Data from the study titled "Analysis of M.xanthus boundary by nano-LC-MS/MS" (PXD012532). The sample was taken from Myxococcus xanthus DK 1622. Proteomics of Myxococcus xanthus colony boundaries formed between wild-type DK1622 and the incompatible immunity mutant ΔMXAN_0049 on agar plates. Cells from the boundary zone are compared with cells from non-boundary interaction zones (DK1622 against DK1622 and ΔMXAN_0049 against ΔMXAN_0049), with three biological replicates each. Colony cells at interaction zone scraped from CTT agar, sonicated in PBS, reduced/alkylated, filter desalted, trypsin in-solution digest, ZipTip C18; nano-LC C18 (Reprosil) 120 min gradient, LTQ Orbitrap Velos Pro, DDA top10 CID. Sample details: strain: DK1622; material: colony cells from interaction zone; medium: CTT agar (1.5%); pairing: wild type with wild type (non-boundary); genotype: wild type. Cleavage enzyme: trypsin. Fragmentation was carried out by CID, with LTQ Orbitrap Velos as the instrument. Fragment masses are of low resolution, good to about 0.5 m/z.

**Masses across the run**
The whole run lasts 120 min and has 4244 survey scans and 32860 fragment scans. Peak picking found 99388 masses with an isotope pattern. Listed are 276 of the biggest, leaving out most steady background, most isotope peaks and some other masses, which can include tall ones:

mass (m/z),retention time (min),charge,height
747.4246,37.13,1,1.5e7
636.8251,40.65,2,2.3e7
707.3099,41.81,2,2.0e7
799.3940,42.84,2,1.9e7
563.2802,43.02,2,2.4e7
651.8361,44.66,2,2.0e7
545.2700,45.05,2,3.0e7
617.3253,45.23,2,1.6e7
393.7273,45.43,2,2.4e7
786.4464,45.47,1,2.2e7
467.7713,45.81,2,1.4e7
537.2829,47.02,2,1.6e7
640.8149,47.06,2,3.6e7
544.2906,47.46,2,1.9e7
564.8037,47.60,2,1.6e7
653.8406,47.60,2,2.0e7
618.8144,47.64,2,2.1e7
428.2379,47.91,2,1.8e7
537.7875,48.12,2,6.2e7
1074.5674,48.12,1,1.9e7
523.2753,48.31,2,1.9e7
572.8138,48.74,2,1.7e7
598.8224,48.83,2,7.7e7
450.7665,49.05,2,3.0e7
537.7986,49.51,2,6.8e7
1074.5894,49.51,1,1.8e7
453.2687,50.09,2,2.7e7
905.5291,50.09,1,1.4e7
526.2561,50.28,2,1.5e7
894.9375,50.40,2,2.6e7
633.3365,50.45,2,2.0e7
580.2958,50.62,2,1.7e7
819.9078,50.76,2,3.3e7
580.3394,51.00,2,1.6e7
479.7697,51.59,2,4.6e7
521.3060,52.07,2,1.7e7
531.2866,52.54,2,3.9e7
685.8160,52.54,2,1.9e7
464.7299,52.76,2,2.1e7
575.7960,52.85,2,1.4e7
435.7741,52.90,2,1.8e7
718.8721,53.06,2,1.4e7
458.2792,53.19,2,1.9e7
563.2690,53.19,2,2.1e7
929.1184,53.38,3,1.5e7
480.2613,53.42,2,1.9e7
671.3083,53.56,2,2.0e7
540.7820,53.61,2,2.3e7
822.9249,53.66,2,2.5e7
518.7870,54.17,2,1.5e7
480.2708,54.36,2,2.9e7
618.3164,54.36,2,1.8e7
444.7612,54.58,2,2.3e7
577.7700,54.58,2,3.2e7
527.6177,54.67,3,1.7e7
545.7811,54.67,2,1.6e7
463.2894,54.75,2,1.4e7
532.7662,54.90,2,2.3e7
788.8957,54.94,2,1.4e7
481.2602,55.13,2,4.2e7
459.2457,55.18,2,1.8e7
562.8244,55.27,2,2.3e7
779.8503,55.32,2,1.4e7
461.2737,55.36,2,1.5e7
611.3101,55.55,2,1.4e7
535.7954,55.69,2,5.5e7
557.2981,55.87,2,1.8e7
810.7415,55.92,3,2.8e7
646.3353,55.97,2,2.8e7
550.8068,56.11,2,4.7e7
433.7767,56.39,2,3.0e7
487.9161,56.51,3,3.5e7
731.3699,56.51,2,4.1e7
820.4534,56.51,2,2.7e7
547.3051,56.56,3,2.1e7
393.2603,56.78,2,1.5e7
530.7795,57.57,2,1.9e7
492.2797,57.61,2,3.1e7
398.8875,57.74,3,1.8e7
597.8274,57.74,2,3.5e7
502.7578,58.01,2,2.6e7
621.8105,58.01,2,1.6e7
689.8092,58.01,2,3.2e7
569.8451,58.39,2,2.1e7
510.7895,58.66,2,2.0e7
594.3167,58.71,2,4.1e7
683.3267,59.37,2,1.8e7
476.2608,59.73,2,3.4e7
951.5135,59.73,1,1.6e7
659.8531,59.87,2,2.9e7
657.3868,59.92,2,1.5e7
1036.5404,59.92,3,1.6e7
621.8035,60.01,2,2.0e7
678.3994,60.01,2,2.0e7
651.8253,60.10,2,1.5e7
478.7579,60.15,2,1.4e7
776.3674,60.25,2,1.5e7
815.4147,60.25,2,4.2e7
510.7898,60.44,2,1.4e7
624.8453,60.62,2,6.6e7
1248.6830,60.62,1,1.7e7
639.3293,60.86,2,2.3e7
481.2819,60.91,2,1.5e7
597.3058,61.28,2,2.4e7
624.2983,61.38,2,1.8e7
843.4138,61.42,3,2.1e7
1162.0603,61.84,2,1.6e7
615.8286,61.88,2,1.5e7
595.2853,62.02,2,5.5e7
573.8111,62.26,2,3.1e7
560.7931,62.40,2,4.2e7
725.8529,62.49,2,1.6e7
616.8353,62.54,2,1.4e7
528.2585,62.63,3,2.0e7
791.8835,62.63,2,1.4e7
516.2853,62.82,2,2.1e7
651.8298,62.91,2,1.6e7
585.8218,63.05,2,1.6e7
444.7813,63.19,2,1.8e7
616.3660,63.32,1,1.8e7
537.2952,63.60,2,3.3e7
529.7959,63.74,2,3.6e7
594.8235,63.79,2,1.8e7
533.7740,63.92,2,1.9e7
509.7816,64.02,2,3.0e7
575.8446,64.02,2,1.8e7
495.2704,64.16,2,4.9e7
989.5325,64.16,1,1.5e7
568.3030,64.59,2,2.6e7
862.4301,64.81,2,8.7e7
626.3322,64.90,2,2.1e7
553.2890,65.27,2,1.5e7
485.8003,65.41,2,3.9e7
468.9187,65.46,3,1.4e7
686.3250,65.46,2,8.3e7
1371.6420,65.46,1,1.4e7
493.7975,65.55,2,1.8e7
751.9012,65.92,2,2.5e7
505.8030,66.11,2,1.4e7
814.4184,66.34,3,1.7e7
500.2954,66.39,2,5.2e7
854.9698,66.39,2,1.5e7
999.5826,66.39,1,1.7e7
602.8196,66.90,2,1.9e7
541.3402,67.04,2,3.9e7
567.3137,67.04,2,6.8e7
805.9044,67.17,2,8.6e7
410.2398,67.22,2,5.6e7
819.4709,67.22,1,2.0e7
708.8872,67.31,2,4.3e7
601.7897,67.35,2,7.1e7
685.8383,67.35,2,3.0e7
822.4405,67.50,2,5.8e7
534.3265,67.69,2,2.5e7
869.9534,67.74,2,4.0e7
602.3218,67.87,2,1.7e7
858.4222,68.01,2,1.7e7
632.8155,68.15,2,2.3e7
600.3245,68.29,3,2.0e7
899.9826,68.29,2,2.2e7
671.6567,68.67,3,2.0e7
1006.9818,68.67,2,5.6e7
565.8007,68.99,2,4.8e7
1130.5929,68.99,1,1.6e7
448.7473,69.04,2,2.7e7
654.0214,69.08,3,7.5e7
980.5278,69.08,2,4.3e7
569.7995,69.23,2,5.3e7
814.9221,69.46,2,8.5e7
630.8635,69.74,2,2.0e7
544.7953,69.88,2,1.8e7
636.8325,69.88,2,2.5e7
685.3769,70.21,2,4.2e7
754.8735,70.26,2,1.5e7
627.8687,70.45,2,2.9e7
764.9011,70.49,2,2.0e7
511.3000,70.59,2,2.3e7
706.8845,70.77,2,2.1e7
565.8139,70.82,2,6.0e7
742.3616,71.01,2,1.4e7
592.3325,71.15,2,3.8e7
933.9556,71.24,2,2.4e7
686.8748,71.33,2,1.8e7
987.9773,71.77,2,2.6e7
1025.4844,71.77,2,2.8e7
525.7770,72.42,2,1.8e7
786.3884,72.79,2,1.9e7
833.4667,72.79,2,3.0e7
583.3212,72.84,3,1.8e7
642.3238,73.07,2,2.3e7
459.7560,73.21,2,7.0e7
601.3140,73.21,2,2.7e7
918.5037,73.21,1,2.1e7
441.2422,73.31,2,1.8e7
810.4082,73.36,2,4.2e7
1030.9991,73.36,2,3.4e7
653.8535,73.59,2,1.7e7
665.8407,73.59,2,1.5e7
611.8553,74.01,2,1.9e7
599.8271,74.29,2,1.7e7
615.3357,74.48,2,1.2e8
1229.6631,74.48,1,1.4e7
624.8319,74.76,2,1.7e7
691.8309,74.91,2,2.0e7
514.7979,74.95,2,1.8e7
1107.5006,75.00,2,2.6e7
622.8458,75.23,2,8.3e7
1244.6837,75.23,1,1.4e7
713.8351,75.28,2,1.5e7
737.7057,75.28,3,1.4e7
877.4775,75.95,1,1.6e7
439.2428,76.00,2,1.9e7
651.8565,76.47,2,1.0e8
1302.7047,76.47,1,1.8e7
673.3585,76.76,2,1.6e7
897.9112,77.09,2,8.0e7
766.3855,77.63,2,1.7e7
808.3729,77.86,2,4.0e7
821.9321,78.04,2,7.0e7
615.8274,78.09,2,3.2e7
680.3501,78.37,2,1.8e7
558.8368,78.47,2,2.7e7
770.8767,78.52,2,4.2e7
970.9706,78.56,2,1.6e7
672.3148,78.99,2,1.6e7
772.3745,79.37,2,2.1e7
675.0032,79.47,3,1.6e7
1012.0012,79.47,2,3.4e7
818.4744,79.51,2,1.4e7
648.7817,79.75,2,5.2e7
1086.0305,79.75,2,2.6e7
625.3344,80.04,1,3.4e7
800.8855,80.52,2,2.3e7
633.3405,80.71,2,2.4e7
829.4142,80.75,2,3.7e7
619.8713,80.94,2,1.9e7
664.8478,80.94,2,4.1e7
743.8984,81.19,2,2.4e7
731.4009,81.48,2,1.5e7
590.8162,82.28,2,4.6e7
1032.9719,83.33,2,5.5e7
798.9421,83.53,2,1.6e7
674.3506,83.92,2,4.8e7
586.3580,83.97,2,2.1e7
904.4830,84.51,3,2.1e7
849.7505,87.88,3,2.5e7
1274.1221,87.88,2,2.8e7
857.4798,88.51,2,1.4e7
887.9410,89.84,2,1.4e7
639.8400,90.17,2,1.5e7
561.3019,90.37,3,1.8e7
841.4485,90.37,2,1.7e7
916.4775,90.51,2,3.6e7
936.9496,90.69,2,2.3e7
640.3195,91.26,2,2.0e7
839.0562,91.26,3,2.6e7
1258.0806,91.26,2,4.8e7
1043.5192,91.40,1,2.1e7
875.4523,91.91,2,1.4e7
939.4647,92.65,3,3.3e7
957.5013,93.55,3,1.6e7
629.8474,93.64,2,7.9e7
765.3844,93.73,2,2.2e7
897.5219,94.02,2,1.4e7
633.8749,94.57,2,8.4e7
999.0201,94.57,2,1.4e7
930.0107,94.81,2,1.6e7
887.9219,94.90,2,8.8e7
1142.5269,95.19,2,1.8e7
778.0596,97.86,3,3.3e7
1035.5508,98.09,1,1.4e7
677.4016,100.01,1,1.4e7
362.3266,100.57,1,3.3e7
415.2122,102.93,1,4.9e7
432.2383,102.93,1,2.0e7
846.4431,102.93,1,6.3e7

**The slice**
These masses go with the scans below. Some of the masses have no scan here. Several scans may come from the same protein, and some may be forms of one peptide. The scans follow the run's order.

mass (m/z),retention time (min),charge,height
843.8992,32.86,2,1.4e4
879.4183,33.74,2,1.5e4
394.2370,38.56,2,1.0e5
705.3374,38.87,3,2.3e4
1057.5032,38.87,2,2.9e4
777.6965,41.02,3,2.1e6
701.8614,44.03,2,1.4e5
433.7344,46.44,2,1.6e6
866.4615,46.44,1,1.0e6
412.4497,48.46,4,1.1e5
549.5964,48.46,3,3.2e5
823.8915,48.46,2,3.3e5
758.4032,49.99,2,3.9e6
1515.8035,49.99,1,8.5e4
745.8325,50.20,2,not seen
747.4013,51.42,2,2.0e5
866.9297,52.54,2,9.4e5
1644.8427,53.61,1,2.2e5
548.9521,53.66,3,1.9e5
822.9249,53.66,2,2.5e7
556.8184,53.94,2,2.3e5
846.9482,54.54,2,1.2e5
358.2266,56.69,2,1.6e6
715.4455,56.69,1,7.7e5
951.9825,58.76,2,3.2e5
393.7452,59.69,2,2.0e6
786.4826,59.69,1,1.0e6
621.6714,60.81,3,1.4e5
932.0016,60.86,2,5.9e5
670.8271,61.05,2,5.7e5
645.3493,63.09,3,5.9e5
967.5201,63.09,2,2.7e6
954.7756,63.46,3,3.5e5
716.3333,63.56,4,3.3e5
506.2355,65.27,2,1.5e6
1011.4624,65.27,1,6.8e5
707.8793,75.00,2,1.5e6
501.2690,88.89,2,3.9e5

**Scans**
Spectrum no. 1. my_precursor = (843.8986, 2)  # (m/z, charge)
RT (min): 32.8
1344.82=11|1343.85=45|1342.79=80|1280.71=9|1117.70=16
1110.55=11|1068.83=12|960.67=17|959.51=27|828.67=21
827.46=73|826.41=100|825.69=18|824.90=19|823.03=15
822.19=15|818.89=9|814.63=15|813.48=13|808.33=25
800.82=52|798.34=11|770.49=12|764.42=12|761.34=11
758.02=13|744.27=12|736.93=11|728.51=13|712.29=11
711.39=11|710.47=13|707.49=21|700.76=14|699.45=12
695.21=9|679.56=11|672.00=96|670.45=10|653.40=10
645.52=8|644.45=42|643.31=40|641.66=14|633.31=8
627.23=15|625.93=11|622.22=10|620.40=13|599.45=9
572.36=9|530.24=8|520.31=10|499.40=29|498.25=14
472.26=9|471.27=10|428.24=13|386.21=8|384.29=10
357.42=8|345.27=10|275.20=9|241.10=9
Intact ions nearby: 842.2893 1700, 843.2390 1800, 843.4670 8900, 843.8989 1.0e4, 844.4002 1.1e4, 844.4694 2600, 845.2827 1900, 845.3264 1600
What it could be:
* TATAPGASANPQTEDQK, 0.98
Source protein: Peptidyl-prolyl cis-trans isomerase (MXAN_7110, Q1CWK0)
Explained peaks: y2 +QK 275.20, y5 +TED 620.40, y8 +NPQ 959.51, y10 +SA 1117.70, y13 +PGA 1342.79, y13(2+) 672.00, y14(2+) +A 707.49, y15(2+) +T 758.02, b4 345.27, b6 +PG 499.40, b9 +ASA 728.51, b9-18 710.47, b14-17 1280.71, y8 M+1 960.67, y13 M+1 1343.85

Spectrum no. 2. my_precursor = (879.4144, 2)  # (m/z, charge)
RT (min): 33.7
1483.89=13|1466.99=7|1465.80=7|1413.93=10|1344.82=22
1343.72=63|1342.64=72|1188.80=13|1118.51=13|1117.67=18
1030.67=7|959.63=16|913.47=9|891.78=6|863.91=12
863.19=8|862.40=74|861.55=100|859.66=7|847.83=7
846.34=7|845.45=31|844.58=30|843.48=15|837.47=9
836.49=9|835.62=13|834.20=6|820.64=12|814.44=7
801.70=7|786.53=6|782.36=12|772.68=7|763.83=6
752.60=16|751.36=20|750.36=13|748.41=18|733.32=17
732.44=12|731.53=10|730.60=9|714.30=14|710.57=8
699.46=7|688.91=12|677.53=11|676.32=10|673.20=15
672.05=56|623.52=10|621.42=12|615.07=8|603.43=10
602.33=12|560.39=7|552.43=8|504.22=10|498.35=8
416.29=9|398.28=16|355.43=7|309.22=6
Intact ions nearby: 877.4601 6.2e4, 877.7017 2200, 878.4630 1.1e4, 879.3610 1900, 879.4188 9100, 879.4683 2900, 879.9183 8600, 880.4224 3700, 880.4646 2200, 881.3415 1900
Against scan 1, this peptide measures about 71.03 Da heavier. Recurring here: scan 1's y8, y10, y13 and y13(2+). Moved by the same mass: that scan's b4 to 416.29 (b5 here).
What it could be:
* ATATAPGASANPQTEDQK, 0.99
Source protein: Peptidyl-prolyl cis-trans isomerase (MXAN_7110, Q1CWK0)
Explained peaks: y6 748.41, y7 +P 845.45, y8 +N 959.63, y9 +A 1030.67, y10 +S 1117.67, y11 +A 1188.80, y13 +PG 1342.64, y13(2+) 672.05, y14 +A 1413.93, b5 416.29, b11 913.47, b16 1483.89, y5-18 602.33, y6-17 731.53, b5-18 398.28, b7-18 552.43, b9-18 710.57, b16-18 1465.80, b8-18 or y12(2+) 623.52, y7 M+1 846.34, y10 M+1 1118.51, y13 M+1 1343.72, b16-18 M+1 1466.99

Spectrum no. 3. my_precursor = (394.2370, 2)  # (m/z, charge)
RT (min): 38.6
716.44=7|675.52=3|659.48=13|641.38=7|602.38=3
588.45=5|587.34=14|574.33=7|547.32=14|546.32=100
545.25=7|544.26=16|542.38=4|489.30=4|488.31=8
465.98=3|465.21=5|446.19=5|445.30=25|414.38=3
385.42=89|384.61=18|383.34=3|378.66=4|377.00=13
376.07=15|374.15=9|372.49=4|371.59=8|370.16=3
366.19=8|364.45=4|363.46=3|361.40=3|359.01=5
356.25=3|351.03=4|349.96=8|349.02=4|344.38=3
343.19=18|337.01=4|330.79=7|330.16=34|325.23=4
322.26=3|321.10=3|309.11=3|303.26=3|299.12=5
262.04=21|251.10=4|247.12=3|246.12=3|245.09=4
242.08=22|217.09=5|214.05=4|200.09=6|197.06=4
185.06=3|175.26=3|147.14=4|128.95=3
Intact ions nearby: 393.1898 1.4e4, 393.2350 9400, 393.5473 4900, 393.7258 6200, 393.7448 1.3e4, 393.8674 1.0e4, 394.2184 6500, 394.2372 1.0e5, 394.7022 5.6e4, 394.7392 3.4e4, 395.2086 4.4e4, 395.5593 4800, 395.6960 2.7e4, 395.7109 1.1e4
What it could be:
* AGITAQVK, 0.99
Source protein: Peptidyl-prolyl cis-trans isomerase (MXAN_7110, Q1CWK0)
Explained peaks: y1 +K 147.14, y3 +QV 374.15, y4 +A 445.30, y5 +T 546.32, y6 +I 659.48, y6(2+) 330.16, y7 +G 716.44, b3 +AGI 242.08, b4 +T 343.19, b5 +A 414.38, b6 +Q 542.38, y3-18 356.25, b4-18 325.23, precursor-18(2+) 385.42, y4 M+1 446.19, y5 M+1 547.32

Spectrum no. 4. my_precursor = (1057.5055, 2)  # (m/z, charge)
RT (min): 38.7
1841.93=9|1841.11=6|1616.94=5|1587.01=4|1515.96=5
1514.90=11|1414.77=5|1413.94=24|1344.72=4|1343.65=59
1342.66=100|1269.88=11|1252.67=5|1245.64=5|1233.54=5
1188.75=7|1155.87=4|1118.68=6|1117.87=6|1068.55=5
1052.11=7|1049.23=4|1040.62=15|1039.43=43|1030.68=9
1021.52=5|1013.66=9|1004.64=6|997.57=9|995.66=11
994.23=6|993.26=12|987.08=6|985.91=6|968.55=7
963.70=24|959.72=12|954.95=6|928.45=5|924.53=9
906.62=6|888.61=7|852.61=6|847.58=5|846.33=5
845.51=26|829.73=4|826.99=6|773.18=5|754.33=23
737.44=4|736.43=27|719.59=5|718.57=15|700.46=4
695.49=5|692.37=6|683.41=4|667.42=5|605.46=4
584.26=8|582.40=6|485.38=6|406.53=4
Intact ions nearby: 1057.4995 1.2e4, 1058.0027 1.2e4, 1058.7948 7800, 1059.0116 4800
Against scan 2, the neutral mass is about 356.18 Da heavier. The peaks in common include that scan's y7, y8, y9, y10, y11, y13 and y14. Moved by the same mass: that scan's b11 to 1269.88 (b15 here).
What it could be:
* STPAATATAPGASANPQTEDQK, 0.99
Source protein: Peptidyl-prolyl cis-trans isomerase (MXAN_7110, Q1CWK0)
Explained peaks: y7 845.51, y8 +N 959.72, y9 +A 1030.68, y10 +S 1117.87, y11 +A 1188.75, y12 +G 1245.64, y13 +P 1342.66, y14 +A 1413.94, y15 +T 1514.90, y20(2+) 963.70, b12 997.57, b14 +SA 1155.87, b15 +N 1269.88, y9-17 1013.66, b7-18 582.40, b8-18 683.41, b9-18 754.33, b15-17 1252.67, y7 M+1 846.33, y13 M+1 1343.65, y14 M+1 1414.77, y15 M+1 1515.96

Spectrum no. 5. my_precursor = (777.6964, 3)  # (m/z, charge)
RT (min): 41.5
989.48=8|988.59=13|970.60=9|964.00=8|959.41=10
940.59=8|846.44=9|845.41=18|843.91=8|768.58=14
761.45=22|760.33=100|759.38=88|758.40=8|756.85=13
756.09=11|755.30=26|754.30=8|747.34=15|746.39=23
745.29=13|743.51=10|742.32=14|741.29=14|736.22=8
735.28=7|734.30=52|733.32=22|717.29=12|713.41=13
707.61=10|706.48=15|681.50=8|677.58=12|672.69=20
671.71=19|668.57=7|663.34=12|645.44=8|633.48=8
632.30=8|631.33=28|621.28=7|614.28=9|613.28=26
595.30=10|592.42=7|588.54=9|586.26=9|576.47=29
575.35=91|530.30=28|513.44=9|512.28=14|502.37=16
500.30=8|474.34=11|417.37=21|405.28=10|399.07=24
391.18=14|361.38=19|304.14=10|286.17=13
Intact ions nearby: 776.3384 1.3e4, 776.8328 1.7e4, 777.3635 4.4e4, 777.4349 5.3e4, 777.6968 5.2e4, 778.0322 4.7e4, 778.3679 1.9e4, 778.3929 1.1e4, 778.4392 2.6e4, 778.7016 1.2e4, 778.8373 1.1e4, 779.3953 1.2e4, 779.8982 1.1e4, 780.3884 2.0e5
What it could be:
* TDSTPAATATAPGASANPQTEDQK isolated at M+1, 0.65
* TDSTPAATATAPGASANPQTEDQ[Deamidated]K, 0.05
* something else, 0.30
Source protein: Peptidyl-prolyl cis-trans isomerase (MXAN_7110, Q1CWK0), if the peptide is right
Explained peaks for the leading candidate: y7 845.41, y8 +N 959.41, y17(2+) 843.91, b3 +TDS 304.14, b4 +T 405.28, b8 745.29, b11 +ATA 988.59, b3-18 286.17, b17-18(2+) 734.30, y7 M+1 846.44, b11 M+1 989.48

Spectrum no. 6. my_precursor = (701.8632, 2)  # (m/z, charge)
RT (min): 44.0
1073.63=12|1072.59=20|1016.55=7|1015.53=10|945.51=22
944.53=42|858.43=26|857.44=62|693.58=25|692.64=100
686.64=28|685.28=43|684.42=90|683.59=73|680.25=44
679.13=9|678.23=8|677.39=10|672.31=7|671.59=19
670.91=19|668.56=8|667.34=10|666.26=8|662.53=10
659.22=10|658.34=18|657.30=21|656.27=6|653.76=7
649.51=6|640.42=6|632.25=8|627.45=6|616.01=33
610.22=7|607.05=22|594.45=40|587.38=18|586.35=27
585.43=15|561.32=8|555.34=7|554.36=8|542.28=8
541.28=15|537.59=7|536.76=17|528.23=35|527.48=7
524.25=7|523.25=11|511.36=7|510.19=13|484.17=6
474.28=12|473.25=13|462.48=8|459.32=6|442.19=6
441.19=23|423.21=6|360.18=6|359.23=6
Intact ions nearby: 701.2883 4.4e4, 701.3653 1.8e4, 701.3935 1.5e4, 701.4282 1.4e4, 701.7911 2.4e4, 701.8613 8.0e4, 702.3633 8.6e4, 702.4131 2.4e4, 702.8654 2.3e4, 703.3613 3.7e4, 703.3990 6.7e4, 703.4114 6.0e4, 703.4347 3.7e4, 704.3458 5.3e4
What it could be:
* TAGTGASPQASDIVK, 0.99
Source protein: Peptidyl-prolyl cis-trans isomerase (MXAN_7110, Q1CWK0)
Explained peaks: y3 +IVK 359.23, y5 +SD 561.32, y6 +A 632.25, y8 +PQ 857.44, y9 +S 944.53, y10 +A 1015.53, y11 +G 1072.59, y11(2+) 536.76, y13(2+) +GT 616.01, b6 459.32, b6-18 441.19, b7-18 528.23, a5 360.18, precursor-18(2+) 692.64, b6-18 M+1 442.19, y8 M+1 858.43, y9 M+1 945.51, y11 M+1 1073.63

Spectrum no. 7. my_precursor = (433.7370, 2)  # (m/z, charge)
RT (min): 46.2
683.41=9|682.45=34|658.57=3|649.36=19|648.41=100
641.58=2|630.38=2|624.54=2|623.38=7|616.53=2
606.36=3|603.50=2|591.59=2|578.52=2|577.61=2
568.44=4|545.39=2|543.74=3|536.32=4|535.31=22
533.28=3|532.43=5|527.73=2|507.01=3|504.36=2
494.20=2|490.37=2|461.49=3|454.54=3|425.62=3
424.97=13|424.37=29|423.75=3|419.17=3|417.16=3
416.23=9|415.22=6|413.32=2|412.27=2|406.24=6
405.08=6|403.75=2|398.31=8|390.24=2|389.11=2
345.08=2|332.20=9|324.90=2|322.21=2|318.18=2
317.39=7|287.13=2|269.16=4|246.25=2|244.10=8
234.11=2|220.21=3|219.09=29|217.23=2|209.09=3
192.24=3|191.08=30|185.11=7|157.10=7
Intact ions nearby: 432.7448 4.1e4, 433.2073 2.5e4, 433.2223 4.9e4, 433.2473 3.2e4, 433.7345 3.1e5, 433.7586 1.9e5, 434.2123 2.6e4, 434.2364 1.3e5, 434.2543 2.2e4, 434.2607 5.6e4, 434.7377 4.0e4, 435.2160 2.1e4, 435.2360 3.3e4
What it could be:
* AFLETASK, 0.95
Source protein: Peptidyl-prolyl cis-trans isomerase (MXAN_7110, Q1CWK0)
Explained peaks: y2 +SK 234.11, y4 +TA 406.24, y5 +E 535.31, y6 +L 648.41, b2 +AF 219.09, b3 +L 332.20, y6-18 630.38, a2 191.08, precursor-18(2+) 424.97, y5 M+1 536.32, y6 M+1 649.36

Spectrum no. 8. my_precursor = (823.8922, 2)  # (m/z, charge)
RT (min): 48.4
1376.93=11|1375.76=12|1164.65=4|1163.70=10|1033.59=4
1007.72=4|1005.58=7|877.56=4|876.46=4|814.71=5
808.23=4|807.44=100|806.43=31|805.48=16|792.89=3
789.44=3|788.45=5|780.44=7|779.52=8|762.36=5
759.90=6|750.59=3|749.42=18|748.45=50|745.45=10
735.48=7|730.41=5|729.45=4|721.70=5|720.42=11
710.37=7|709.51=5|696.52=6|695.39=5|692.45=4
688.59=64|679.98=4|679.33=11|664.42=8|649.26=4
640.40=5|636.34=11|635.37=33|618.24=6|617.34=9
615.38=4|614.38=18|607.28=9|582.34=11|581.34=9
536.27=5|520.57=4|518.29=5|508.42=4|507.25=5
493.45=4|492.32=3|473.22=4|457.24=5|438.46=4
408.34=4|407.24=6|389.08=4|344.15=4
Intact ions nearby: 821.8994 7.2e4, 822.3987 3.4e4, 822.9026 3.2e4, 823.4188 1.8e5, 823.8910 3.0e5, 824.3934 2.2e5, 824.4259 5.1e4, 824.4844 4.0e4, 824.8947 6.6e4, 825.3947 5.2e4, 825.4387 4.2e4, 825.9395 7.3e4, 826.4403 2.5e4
What it could be:
* GTLPDGTEFDSSHKR, 0.90
Source protein: Peptidyl-prolyl cis-trans isomerase (MXAN_7110, Q1CWK0)
Explained peaks: y5 614.38, y6 +D 729.45, y7 +F 876.46, y10 +GTE 1163.70, y10(2+) 582.34, y12 +PD 1375.76, y12(2+) 688.59, b10 1033.59, y12-18(2+) 679.33, y5 M+1 615.38, y10 M+1 1164.65, y12 M+1 1376.93

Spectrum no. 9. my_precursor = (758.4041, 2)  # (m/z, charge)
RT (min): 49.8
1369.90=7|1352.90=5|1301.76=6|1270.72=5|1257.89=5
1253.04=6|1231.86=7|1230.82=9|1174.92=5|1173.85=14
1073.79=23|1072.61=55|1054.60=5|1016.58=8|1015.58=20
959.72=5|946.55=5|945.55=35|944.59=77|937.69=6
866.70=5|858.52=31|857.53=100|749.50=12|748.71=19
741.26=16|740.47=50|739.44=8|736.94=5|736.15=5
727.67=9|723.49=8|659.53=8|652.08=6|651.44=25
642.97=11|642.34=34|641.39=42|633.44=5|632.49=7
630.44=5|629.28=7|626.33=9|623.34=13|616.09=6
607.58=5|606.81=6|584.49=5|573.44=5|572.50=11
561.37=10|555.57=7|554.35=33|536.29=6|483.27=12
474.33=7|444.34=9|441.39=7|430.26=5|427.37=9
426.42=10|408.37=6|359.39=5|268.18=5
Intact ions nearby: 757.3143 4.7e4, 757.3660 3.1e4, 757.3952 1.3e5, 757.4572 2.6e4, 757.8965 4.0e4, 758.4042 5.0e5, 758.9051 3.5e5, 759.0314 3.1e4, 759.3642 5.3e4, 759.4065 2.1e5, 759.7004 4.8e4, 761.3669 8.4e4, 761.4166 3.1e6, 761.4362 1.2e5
Against scan 6, this peptide measures about 113.08 Da heavier. The peaks in common include that scan's y3, y5, y6, y8, y9, y10, y11 and y13(2+). Moved by the same mass: that scan's b6 to 572.50 (b7 here).
What it could be:
* LTAGTGASPQASDIVK, 0.99
Source protein: Peptidyl-prolyl cis-trans isomerase (MXAN_7110, Q1CWK0)
Explained peaks: y3 +IVK 359.39, y4 +D 474.33, y5 +S 561.37, y6 +A 632.49, y8 +PQ 857.53, y9 +S 944.59, y10 +A 1015.58, y11 +G 1072.61, y12 +T 1173.85, y13 +G 1230.82, y13(2+) 616.09, y14 +A 1301.76, y14(2+) 651.44, b5 444.34, b7 +GA 572.50, b8 +S 659.53, b14 1270.72, b15 +V 1369.90, y11-18 1054.60, b3-18 268.18, b5-18 426.42, b6-18 483.27, b7-18 554.35, b8-18 641.39, b9-17 739.44, b7 M+1 573.44, y8 M+1 858.52, y9 M+1 945.55, y10 M+1 1016.58, y11 M+1 1073.79, y12 M+1 1174.92, y13 M+1 1231.86

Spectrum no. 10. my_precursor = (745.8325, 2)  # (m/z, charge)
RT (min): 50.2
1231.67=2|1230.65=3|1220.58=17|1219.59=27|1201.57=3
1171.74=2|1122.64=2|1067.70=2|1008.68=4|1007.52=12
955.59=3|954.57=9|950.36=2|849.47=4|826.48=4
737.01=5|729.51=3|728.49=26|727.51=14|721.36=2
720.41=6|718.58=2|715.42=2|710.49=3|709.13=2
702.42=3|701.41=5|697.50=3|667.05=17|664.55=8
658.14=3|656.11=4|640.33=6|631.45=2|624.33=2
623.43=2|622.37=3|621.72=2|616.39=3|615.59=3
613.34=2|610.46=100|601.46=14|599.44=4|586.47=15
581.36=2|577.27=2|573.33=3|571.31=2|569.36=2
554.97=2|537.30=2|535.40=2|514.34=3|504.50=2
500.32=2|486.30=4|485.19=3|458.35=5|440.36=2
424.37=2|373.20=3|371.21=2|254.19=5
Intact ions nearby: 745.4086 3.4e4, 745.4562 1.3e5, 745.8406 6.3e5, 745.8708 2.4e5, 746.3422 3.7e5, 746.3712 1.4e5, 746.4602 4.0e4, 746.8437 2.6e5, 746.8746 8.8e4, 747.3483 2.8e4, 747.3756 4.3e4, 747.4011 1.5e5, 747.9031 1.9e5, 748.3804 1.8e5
Compared with scan 8, the neutral mass is about 156.12 Da lighter. Moved by the same mass: scan 8's y5 to 458.35 (y4 here), y6 to 573.33 (y5 here), y7 to 720.41 (y6 here), y10 to 1007.52 (y9 here), y12 to 1219.59 (y11 here).
What it could be:
* GTLPDGTEFDSSHK, 0.90
Source protein: Peptidyl-prolyl cis-trans isomerase (MXAN_7110, Q1CWK0)
Explained peaks: y3 +SHK 371.21, y4 +S 458.35, y5 +D 573.33, y6 +F 720.41, y7 +E 849.47, y9 +GT 1007.52, y10 +D 1122.64, y11 +P 1219.59, y11(2+) 610.46, y12(2+) +L 667.05, y11-18 1201.57, y11-18(2+) 601.46, b3-18 254.19, precursor-18(2+) 737.01, y6 M+1 721.36, y9 M+1 1008.68, y11 M+1 1220.58

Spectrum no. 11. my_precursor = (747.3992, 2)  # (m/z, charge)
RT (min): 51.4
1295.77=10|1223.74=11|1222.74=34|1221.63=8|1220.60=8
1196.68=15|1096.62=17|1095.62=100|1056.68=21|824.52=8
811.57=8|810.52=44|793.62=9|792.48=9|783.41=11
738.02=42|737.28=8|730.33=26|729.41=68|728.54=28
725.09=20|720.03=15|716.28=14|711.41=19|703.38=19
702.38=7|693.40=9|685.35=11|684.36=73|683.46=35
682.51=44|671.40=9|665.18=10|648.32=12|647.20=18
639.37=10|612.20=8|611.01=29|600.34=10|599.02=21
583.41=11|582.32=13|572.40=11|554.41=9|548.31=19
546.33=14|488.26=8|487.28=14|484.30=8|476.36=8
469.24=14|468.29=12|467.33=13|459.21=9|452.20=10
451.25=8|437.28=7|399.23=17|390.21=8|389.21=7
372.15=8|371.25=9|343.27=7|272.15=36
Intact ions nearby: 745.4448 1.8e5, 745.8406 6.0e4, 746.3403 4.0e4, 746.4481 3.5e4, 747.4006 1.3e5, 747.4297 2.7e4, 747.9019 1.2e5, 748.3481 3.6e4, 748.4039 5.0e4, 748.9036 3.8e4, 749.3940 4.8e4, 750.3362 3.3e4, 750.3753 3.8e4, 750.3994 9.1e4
What it could be:
* VVVTPTNVPAEDPR, 0.90
Source protein: Cystathionine beta-synthase (MXAN_2041, Q1DAQ3)
Explained peaks: y2 +PR 272.15, y6 684.36, y7 +V 783.41, y10 +PTN 1095.62, y10(2+) 548.31, y11 +T 1196.68, y11(2+) 599.02, y12 +V 1295.77, b4 399.23, b7 +PTN 711.41, b8 +V 810.52, b12 1222.74, b7-18 693.40, b8-18 792.48, a4 371.25, precursor-18(2+) 738.02, y6 M+1 685.35, b8 M+1 811.57, y10 M+1 1096.62, b12 M+1 1223.74

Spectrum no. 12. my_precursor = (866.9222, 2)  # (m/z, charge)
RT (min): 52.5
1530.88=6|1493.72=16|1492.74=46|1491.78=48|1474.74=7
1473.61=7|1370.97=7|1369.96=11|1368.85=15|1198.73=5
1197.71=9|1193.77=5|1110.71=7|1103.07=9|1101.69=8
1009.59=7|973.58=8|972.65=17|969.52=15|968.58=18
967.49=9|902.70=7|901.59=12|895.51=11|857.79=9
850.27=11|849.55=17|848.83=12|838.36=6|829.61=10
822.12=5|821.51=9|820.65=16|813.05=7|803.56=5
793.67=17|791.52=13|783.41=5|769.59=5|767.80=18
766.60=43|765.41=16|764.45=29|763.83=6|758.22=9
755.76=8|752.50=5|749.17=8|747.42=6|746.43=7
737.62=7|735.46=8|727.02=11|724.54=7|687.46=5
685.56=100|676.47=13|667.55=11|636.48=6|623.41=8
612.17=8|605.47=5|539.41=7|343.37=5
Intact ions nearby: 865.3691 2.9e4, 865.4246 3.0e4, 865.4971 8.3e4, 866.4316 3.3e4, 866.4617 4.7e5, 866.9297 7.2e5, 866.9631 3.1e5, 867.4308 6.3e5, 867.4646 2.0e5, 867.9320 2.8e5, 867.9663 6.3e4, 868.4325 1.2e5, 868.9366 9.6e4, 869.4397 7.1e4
What it could be:
* LKPGGTIVENTSGNTGMG, 0.99
Source protein: Cystathionine beta-synthase (MXAN_2041, Q1DAQ3)
Explained peaks: y7 623.41, y8 +T 724.54, y9 +N 838.36, y10 +E 967.49, y16 1491.78, b7 667.55, b8 +V 766.60, b9 +E 895.51, b10 +N 1009.59, b11 +T 1110.71, b12 +S 1197.71, b14 +GN 1368.85, b15(2+) +T 735.46, b17(2+) +GM 829.61, y7-18 605.47, y16-17 1474.74, b12 M+1 1198.73, b14 M+1 1369.96, y16 M+1 1492.74

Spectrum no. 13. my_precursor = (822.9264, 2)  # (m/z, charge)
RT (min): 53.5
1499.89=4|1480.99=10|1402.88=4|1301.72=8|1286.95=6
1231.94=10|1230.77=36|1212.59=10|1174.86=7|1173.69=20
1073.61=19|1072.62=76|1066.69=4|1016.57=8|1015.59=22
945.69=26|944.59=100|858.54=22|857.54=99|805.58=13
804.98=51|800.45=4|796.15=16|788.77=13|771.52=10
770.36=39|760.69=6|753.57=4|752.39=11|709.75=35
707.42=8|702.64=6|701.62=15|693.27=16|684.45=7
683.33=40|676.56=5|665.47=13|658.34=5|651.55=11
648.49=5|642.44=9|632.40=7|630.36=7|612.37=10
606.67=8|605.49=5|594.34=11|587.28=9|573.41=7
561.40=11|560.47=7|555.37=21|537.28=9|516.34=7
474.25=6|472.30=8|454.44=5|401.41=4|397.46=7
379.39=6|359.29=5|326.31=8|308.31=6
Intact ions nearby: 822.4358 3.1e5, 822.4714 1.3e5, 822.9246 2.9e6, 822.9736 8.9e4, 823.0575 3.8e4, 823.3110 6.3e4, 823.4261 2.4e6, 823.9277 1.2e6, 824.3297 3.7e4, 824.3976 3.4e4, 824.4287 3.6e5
Compared with scan 9, the neutral mass is about 129.04 Da heavier. The peaks in common include that scan's y8, y9, y10, y11, y12, y13, y14 and y14(2+). Shifted by that mass: scan 9's b5 to 573.41 (b6 here).
What it could be:
* ELTAGTGASPQASDIVK, 0.99
Source protein: Peptidyl-prolyl cis-trans isomerase (MXAN_7110, Q1CWK0)
Explained peaks: y3 +IVK 359.29, y4 +D 474.25, y5 +S 561.40, y6 +A 632.40, y7 +Q 760.69, y8 +P 857.54, y9 +S 944.59, y10 +A 1015.59, y11 +G 1072.62, y12 +T 1173.69, y12(2+) 587.28, y13 +G 1230.77, y14 +A 1301.72, y14(2+) 651.55, y15 +T 1402.88, b5 472.30, b6 +T 573.41, b7 +G 630.36, y14-18(2+) 642.44, b3-18 326.31, b5-18 454.44, b6-18 555.37, b7-18 612.37, b8-18 683.33, b9-18 770.36, b12-18 1066.69, b8-18 M+1 684.45, b9-18 M+1 771.52, y8 M+1 858.54, y9 M+1 945.69, y10 M+1 1016.57, y11 M+1 1073.61, y12 M+1 1174.86, y13 M+1 1231.94

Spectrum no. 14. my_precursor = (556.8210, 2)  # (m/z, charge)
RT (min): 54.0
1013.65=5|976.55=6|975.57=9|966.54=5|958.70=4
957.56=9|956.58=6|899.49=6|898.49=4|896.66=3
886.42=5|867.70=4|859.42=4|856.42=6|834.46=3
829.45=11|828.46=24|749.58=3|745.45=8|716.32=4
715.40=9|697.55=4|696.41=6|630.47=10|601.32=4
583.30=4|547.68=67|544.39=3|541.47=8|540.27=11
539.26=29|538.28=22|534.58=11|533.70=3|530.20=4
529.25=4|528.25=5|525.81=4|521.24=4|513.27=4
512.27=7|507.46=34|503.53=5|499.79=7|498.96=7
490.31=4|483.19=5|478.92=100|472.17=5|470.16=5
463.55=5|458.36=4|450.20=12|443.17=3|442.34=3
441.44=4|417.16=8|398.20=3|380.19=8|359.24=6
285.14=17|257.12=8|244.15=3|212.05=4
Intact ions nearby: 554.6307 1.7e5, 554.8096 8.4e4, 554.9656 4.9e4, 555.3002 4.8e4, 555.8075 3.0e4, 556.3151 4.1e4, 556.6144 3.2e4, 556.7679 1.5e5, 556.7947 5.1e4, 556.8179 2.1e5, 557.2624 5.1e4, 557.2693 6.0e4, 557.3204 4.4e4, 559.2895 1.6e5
What it could be:
* VGPNDATVLVK, 0.99
Source protein: Cystathionine beta-synthase (MXAN_2041, Q1DAQ3)
Explained peaks: y3 +LVK 359.24, y4 +V 458.36, y6 +AT 630.47, y7 +D 745.45, y8 +N 859.42, y9 +P 956.58, y9(2+) 478.92, y10 +G 1013.65, y10(2+) 507.46, b5 483.19, b10 966.54, precursor-18(2+) 547.68

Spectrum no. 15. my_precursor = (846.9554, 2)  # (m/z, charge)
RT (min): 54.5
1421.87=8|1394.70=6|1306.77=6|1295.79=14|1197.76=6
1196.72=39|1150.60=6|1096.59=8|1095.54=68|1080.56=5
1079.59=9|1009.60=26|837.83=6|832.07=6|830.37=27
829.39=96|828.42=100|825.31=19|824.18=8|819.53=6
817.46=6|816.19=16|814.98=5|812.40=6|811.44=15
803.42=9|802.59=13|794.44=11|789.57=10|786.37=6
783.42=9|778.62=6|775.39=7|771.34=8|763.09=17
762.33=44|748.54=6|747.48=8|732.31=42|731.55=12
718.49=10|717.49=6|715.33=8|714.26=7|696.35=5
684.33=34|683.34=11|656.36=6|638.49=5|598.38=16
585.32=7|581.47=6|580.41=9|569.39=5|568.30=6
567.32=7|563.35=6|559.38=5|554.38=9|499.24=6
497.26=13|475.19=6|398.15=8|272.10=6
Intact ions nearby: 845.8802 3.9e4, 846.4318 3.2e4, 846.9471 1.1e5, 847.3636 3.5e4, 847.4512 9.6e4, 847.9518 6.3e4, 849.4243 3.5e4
Relative to scan 11, this peptide measures about 199.11 Da heavier. Recurring here: that scan's y2, y6, y7, y10, y11 and y12. Shifted by that mass: scan 11's b4 to 598.38 (b6 here), b8 to 1009.60 (b10 here), b12 to 1421.87 (b14 here).
What it could be:
* AQVVVTPTNVPAEDPR, 0.99
Source protein: Cystathionine beta-synthase (MXAN_2041, Q1DAQ3)
Explained peaks: y2 +PR 272.10, y6 684.33, y7 +V 783.42, y10 +PTN 1095.54, y11 +T 1196.72, y12 +V 1295.79, y13 +V 1394.70, y14(2+) +V 747.48, y15(2+) +Q 811.44, b4 398.15, b5 +V 497.26, b6 +T 598.38, b10 1009.60, b13 +PAE 1306.77, b14 +D 1421.87, y4-17 499.24, y15-18(2+) 802.59, b6-18 580.41, y10 M+1 1096.59, y11 M+1 1197.76

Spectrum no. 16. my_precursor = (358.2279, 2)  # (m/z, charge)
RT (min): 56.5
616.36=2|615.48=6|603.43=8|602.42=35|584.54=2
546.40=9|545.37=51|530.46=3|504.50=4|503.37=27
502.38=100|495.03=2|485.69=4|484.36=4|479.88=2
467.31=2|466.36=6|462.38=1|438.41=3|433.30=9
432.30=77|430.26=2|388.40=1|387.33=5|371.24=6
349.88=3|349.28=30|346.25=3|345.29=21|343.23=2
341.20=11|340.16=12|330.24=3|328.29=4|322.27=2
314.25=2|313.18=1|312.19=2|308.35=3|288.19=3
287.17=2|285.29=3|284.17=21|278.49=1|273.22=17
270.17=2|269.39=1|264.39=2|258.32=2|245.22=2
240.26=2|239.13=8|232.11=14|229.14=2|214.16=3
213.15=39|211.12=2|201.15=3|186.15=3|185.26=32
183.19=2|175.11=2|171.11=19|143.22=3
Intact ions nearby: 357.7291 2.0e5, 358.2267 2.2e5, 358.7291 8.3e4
What it could be:
* LGLSIGR, 0.99
Source protein: Peptidyl-prolyl cis-trans isomerase (MXAN_7110, Q1CWK0)
Explained peaks: y1 +R 175.11, y2 +G 232.11, y3 +I 345.29, y4 +S 432.30, y5 +L 545.37, y5(2+) 273.22, y6 +G 602.42, b2 +LG 171.11, b3 +L 284.17, b4 +S 371.24, b5 +I 484.36, y3-17 328.29, b5-18 466.36, a2 143.22, precursor-18(2+) 349.28, y4 M+1 433.30, b5-18 M+1 467.31, y5 M+1 546.40, y6 M+1 603.43

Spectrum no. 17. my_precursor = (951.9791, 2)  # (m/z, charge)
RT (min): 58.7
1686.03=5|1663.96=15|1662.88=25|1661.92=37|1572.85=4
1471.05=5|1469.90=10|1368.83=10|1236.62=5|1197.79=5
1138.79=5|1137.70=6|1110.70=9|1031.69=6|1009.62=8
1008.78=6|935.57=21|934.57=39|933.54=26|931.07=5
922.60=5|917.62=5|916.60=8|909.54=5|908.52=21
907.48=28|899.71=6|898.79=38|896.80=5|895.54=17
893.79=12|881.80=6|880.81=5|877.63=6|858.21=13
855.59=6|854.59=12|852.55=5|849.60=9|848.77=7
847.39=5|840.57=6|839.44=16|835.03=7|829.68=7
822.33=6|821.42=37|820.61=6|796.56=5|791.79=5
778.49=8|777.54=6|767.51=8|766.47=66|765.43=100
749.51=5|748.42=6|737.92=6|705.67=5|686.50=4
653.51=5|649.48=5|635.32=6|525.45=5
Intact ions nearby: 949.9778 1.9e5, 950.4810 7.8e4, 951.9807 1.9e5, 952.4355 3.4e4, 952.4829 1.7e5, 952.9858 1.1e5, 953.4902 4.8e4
Compared with scan 12, this peptide measures about 170.11 Da heavier. Recurring here: that scan's b9, b10, b11, b12 and b14. Moved by the same mass: that scan's y10 to 1137.70 (y12 here), y16 to 1661.92 (y18 here).
What it could be:
* LKPGGTIVENTSGNTGMGVA, 0.99
Source protein: Cystathionine beta-synthase (MXAN_2041, Q1DAQ3)
Explained peaks: y12 1137.70, y18 1661.92, b9 895.54, b10 +N 1009.62, b11 +T 1110.70, b12 +S 1197.79, b14 +GN 1368.83, b15 +T 1469.90, b18(2+) +GMG 858.21, b19(2+) +V 907.48, b8-18 748.42, b9-18 877.63, y12 M+1 1138.79, b15 M+1 1471.05, y18 M+1 1662.88

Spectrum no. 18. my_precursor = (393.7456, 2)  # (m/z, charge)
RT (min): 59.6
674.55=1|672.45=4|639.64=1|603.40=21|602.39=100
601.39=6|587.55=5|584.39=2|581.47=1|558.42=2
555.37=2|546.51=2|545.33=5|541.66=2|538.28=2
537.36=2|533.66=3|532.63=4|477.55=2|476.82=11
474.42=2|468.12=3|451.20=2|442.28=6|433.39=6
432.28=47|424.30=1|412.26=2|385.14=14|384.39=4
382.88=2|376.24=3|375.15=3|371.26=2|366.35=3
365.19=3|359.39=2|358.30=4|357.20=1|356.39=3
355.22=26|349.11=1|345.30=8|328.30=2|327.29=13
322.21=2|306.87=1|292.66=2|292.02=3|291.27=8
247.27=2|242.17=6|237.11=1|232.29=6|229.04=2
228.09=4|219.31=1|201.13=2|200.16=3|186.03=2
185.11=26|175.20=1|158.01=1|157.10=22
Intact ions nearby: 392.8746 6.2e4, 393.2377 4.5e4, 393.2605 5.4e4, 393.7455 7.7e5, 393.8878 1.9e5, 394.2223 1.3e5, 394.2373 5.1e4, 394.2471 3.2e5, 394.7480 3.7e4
Compared with scan 16, this peptide measures about 71.04 Da heavier. Shared peaks include scan 16's y2, y3, y4, y5 and y6. Moved by the same mass: scan 16's b2 to 242.17 (b3 here), b3 to 355.22 (b4 here), b4 to 442.28 (b5 here), b5 to 555.37 (b6 here).
What it could be:
* ALGLSIGR, 0.99
Source protein: Peptidyl-prolyl cis-trans isomerase (MXAN_7110, Q1CWK0)
Explained peaks: y2 +GR 232.29, y3 +I 345.30, y4 +S 432.28, y5 +L 545.33, y6 +G 602.39, b2 +AL 185.11, b3 +G 242.17, b4 +L 355.22, b5 +S 442.28, b6 +I 555.37, y1-18 or a2 157.10, a4 or y3-18 327.29, b4 M+1 356.39, y4 M+1 433.39, y5 M+1 546.51, y6 M+1 603.40

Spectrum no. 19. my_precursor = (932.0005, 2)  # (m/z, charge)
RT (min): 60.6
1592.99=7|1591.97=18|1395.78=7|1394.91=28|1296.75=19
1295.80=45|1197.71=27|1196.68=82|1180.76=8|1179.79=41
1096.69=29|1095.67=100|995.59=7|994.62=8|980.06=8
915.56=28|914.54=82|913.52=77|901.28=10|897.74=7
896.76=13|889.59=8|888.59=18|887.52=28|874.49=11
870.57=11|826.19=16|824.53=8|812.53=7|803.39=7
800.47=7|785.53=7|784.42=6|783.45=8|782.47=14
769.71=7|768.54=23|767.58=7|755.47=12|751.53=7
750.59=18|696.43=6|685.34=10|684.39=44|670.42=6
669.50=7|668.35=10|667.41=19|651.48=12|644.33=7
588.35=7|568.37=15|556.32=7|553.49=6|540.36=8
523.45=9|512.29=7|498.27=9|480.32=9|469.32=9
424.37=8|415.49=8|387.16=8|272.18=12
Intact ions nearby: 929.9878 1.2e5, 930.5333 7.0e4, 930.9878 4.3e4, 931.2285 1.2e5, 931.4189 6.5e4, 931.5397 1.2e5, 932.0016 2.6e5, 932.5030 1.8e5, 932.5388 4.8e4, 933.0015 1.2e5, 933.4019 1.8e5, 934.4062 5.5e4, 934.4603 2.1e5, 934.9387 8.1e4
Relative to scan 15, this peptide measures about 170.09 Da heavier. Recurring here: that scan's y2, y6, y10, y11, y12 and y13. Moved by the same mass: scan 15's b4 to 568.37 (b6 here), b5 to 667.41 (b7 here), b6 to 768.54 (b8 here), b10 to 1179.79 (b12 here), b14 to 1591.97 (b16 here).
What it could be:
* LGAQVVVTPTNVPAEDPR, 0.99
Source protein: Cystathionine beta-synthase (MXAN_2041, Q1DAQ3)
Explained peaks: y2 +PR 272.18, y3 +D 387.16, y6 +PAE 684.39, y10 1095.67, y11 +T 1196.68, y12 +V 1295.80, y13 +V 1394.91, b5 469.32, b6 +V 568.37, b7 +V 667.41, b8 +T 768.54, b12 1179.79, b16 1591.97, y4-18 498.27, b8-18 750.59, a6 540.36, b7 M+1 668.35, y6 M+1 685.34, b8 M+1 769.71, y10 M+1 1096.69, b12 M+1 1180.76, y11 M+1 1197.71, y12 M+1 1296.75, y13 M+1 1395.78, b16 M+1 1592.99

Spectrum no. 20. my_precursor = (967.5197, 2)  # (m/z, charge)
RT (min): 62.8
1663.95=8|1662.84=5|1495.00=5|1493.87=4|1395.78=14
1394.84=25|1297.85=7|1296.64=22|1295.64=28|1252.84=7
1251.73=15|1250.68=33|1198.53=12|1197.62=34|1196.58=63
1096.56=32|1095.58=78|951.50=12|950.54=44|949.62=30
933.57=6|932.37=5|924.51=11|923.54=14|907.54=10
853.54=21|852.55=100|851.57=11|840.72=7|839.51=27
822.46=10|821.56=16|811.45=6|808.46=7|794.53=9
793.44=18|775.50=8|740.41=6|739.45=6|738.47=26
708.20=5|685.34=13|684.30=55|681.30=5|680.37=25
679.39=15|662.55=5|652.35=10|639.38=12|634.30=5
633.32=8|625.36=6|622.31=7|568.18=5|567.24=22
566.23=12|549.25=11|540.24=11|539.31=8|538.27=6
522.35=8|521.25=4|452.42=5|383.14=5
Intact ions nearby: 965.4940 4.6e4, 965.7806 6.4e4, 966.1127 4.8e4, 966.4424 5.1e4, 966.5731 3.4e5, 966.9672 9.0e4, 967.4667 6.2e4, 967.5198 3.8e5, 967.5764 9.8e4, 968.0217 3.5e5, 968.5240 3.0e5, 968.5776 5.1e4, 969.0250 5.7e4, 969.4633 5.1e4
Relative to scan 19, the neutral mass is about 71.04 Da heavier. Shared peaks include scan 19's y6, y10, y11, y12 and y13. Shifted by that mass: that scan's b5 to 540.24 (b6 here), b6 to 639.38 (b7 here), b7 to 738.47 (b8 here), b8 to 839.51 (b9 here), b12 to 1250.68 (b13 here).
What it could be:
* ALGAQVVVTPTNVPAEDPR, 0.99
Source protein: Cystathionine beta-synthase (MXAN_2041, Q1DAQ3)
Explained peaks: y6 684.30, y10 1095.58, y11 +T 1196.58, y12 +V 1295.64, y13 +V 1394.84, y14 +V 1493.87, b6 540.24, b7 +V 639.38, b8 +V 738.47, b9 +T 839.51, b13 1250.68, b17 1662.84, y10-18(2+) 539.31, b6-18 522.35, b7-17 622.31, b9-18 821.56, y6 M+1 685.34, b8 M+1 739.45, y10 M+1 1096.56, y11 M+1 1197.62, b13 M+1 1251.73, y12 M+1 1296.64, y13 M+1 1395.78, y14 M+1 1495.00

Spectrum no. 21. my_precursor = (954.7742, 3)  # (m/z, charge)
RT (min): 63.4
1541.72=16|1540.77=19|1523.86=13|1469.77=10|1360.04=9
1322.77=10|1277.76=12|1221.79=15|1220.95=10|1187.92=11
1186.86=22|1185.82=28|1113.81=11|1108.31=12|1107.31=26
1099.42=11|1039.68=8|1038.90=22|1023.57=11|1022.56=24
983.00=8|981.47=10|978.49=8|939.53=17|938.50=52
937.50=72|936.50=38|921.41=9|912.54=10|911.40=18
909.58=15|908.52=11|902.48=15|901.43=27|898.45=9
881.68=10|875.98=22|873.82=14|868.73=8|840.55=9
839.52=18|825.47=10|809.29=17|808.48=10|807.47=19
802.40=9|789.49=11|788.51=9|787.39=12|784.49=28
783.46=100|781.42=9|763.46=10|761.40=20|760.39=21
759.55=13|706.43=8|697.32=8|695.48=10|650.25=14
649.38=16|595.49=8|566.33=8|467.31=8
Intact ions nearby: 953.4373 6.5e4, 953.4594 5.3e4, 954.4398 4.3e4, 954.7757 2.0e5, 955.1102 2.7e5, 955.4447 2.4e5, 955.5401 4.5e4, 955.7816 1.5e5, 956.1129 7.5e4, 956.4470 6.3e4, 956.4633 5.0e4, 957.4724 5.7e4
What it could be:
* MLNQYHNPDNIEAHYNTTGPEIYK, 0.99
Source protein: Cystathionine beta-synthase (MXAN_2041, Q1DAQ3)
Explained peaks: y5 649.38, y6 +G 706.43, y7 +T 807.47, y8 +T 908.52, y9 +N 1022.56, y11 +HY 1322.77, y12(2+) +A 697.32, b6 787.39, b7 +N 901.43, b12 1469.77, b13 +A 1540.77, b14(2+) +H 839.52, y7-18 789.49, y17(2+) or b8-17 981.47, y19(2+) or b19(2+) 1107.31, y7 M+1 808.48, b7 M+1 902.48, y9 M+1 1023.57, b13 M+1 1541.72

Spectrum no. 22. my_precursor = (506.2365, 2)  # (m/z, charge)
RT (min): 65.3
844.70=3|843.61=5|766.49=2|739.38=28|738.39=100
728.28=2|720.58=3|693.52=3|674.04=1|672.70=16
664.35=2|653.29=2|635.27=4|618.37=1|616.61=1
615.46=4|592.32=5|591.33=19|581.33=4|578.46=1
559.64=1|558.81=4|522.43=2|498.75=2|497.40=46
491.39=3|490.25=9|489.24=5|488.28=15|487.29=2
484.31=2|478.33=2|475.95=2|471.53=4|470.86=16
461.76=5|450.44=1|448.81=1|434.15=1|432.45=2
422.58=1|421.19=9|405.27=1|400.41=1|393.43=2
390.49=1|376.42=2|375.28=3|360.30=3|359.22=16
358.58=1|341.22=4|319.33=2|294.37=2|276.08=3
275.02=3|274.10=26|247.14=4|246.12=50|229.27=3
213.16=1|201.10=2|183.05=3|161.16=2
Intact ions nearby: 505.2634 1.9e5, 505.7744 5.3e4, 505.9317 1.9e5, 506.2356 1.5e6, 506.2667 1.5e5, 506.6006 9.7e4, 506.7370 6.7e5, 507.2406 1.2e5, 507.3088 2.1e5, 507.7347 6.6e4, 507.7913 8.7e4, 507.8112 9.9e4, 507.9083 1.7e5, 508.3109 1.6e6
What it could be:
* C[Carbamidomethyl]IFTMPDK, 0.99
Source protein: Cystathionine beta-synthase (MXAN_2041, Q1DAQ3)
Explained peaks: y3 +PDK 359.22, y4 +M 490.25, y5 +T 591.33, y6 +F 738.39, b2 +C[Carbamidomethyl]I 274.10, b3 +F 421.19, b5 +TM 653.29, y3-18 341.22, b5-18 635.27, a2 246.12, precursor-18(2+) 497.40, y3 M+1 360.30, y4 M+1 491.39, y5 M+1 592.32, y6 M+1 739.38

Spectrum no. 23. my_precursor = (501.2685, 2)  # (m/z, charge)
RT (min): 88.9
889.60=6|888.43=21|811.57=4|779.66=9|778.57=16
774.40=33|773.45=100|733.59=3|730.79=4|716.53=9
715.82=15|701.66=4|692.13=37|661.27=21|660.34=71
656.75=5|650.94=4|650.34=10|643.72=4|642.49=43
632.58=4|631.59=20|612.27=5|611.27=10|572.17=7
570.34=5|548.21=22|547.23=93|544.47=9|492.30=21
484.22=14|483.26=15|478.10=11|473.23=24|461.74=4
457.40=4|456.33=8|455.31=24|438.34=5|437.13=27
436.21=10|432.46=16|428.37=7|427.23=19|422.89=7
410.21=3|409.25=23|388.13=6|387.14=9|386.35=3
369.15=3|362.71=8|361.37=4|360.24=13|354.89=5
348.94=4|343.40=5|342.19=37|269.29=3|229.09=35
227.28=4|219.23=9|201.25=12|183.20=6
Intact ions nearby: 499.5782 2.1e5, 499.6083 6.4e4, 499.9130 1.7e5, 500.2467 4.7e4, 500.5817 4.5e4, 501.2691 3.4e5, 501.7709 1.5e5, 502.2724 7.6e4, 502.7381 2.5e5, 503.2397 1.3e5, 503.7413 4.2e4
What it could be:
* IDLIDYLH, 0.99
Source protein: Cystathionine beta-synthase (MXAN_2041, Q1DAQ3)
Explained peaks: y2 +LH 269.29, y4 +DY 547.23, y5 +I 660.34, y6 +L 773.45, y6(2+) 387.14, y7 +D 888.43, b2 +ID 229.09, b3 +L 342.19, b4 +I 455.31, b5 +D 570.34, a2 201.25, precursor-18(2+) 492.30, b4 M+1 456.33, y4 M+1 548.21, y5 M+1 661.27, y6 M+1 774.40, y7 M+1 889.60

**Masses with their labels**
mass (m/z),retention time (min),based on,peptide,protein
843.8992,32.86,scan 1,TATAPGASANPQTEDQK,Peptidyl-prolyl cis-trans isomerase (Q1CWK0)
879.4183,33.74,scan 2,ATATAPGASANPQTEDQK,Peptidyl-prolyl cis-trans isomerase (Q1CWK0)
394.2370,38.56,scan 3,AGITAQVK,Peptidyl-prolyl cis-trans isomerase (Q1CWK0)
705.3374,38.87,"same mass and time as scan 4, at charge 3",STPAATATAPGASANPQTEDQK,Peptidyl-prolyl cis-trans isomerase (Q1CWK0)
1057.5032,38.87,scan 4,STPAATATAPGASANPQTEDQK,Peptidyl-prolyl cis-trans isomerase (Q1CWK0)
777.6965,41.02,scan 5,TDSTPAATATAPGASANPQTEDQK isolated at M+1 (uncertain),"Peptidyl-prolyl cis-trans isomerase (Q1CWK0), if the peptide is right"
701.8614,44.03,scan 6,TAGTGASPQASDIVK,Peptidyl-prolyl cis-trans isomerase (Q1CWK0)
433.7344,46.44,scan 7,AFLETASK,Peptidyl-prolyl cis-trans isomerase (Q1CWK0)
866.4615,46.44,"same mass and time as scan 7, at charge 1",AFLETASK,Peptidyl-prolyl cis-trans isomerase (Q1CWK0)
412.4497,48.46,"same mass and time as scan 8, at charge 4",GTLPDGTEFDSSHKR,Peptidyl-prolyl cis-trans isomerase (Q1CWK0)
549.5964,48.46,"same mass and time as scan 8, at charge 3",GTLPDGTEFDSSHKR,Peptidyl-prolyl cis-trans isomerase (Q1CWK0)
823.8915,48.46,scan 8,GTLPDGTEFDSSHKR,Peptidyl-prolyl cis-trans isomerase (Q1CWK0)
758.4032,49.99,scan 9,LTAGTGASPQASDIVK,Peptidyl-prolyl cis-trans isomerase (Q1CWK0)
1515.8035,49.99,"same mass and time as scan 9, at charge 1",LTAGTGASPQASDIVK,Peptidyl-prolyl cis-trans isomerase (Q1CWK0)
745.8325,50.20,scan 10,GTLPDGTEFDSSHK,Peptidyl-prolyl cis-trans isomerase (Q1CWK0)
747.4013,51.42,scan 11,VVVTPTNVPAEDPR,Cystathionine beta-synthase (Q1DAQ3)
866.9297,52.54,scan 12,LKPGGTIVENTSGNTGMG,Cystathionine beta-synthase (Q1DAQ3)
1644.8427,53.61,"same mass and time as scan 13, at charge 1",ELTAGTGASPQASDIVK,Peptidyl-prolyl cis-trans isomerase (Q1CWK0)
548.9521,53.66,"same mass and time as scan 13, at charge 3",ELTAGTGASPQASDIVK,Peptidyl-prolyl cis-trans isomerase (Q1CWK0)
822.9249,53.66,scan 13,ELTAGTGASPQASDIVK,Peptidyl-prolyl cis-trans isomerase (Q1CWK0)
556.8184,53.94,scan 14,VGPNDATVLVK,Cystathionine beta-synthase (Q1DAQ3)
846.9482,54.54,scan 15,AQVVVTPTNVPAEDPR,Cystathionine beta-synthase (Q1DAQ3)
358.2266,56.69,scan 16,LGLSIGR,Peptidyl-prolyl cis-trans isomerase (Q1CWK0)
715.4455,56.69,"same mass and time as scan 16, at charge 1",LGLSIGR,Peptidyl-prolyl cis-trans isomerase (Q1CWK0)
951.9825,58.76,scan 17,LKPGGTIVENTSGNTGMGVA,Cystathionine beta-synthase (Q1DAQ3)
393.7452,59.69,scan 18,ALGLSIGR,Peptidyl-prolyl cis-trans isomerase (Q1CWK0)
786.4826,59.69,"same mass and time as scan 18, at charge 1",ALGLSIGR,Peptidyl-prolyl cis-trans isomerase (Q1CWK0)
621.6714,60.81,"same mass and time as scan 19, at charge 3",LGAQVVVTPTNVPAEDPR,Cystathionine beta-synthase (Q1DAQ3)
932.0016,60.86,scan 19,LGAQVVVTPTNVPAEDPR,Cystathionine beta-synthase (Q1DAQ3)
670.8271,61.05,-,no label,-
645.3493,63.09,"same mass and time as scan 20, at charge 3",ALGAQVVVTPTNVPAEDPR,Cystathionine beta-synthase (Q1DAQ3)
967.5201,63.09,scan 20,ALGAQVVVTPTNVPAEDPR,Cystathionine beta-synthase (Q1DAQ3)
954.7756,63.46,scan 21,MLNQYHNPDNIEAHYNTTGPEIYK,Cystathionine beta-synthase (Q1DAQ3)
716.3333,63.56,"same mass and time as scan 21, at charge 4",MLNQYHNPDNIEAHYNTTGPEIYK,Cystathionine beta-synthase (Q1DAQ3)
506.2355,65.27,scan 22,C[Carbamidomethyl]IFTMPDK,Cystathionine beta-synthase (Q1DAQ3)
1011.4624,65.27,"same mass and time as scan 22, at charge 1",C[Carbamidomethyl]IFTMPDK,Cystathionine beta-synthase (Q1DAQ3)
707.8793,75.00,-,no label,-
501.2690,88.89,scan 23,IDLIDYLH,Cystathionine beta-synthase (Q1DAQ3)

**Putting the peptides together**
- Scans 1, 2, 3, 4, 6, 7, 8, 9, 10, 13, 16 and 18: 12 peptides of Peptidyl-prolyl cis-trans isomerase (MXAN_7110, Q1CWK0). These scans cover residues 24-45, 49-56, 73-80, 116-123, 138-154 and 159-173 of its 259 residues. Scan 5 may belong here too.
- Scans 11, 12, 14, 15, 17, 19, 20, 21, 22 and 23: 10 peptides of Cystathionine beta-synthase (MXAN_2041, Q1DAQ3). These scans cover residues 23-33, 61-80, 90-97, 108-126, 144-167 and 444-451 of its 455 residues.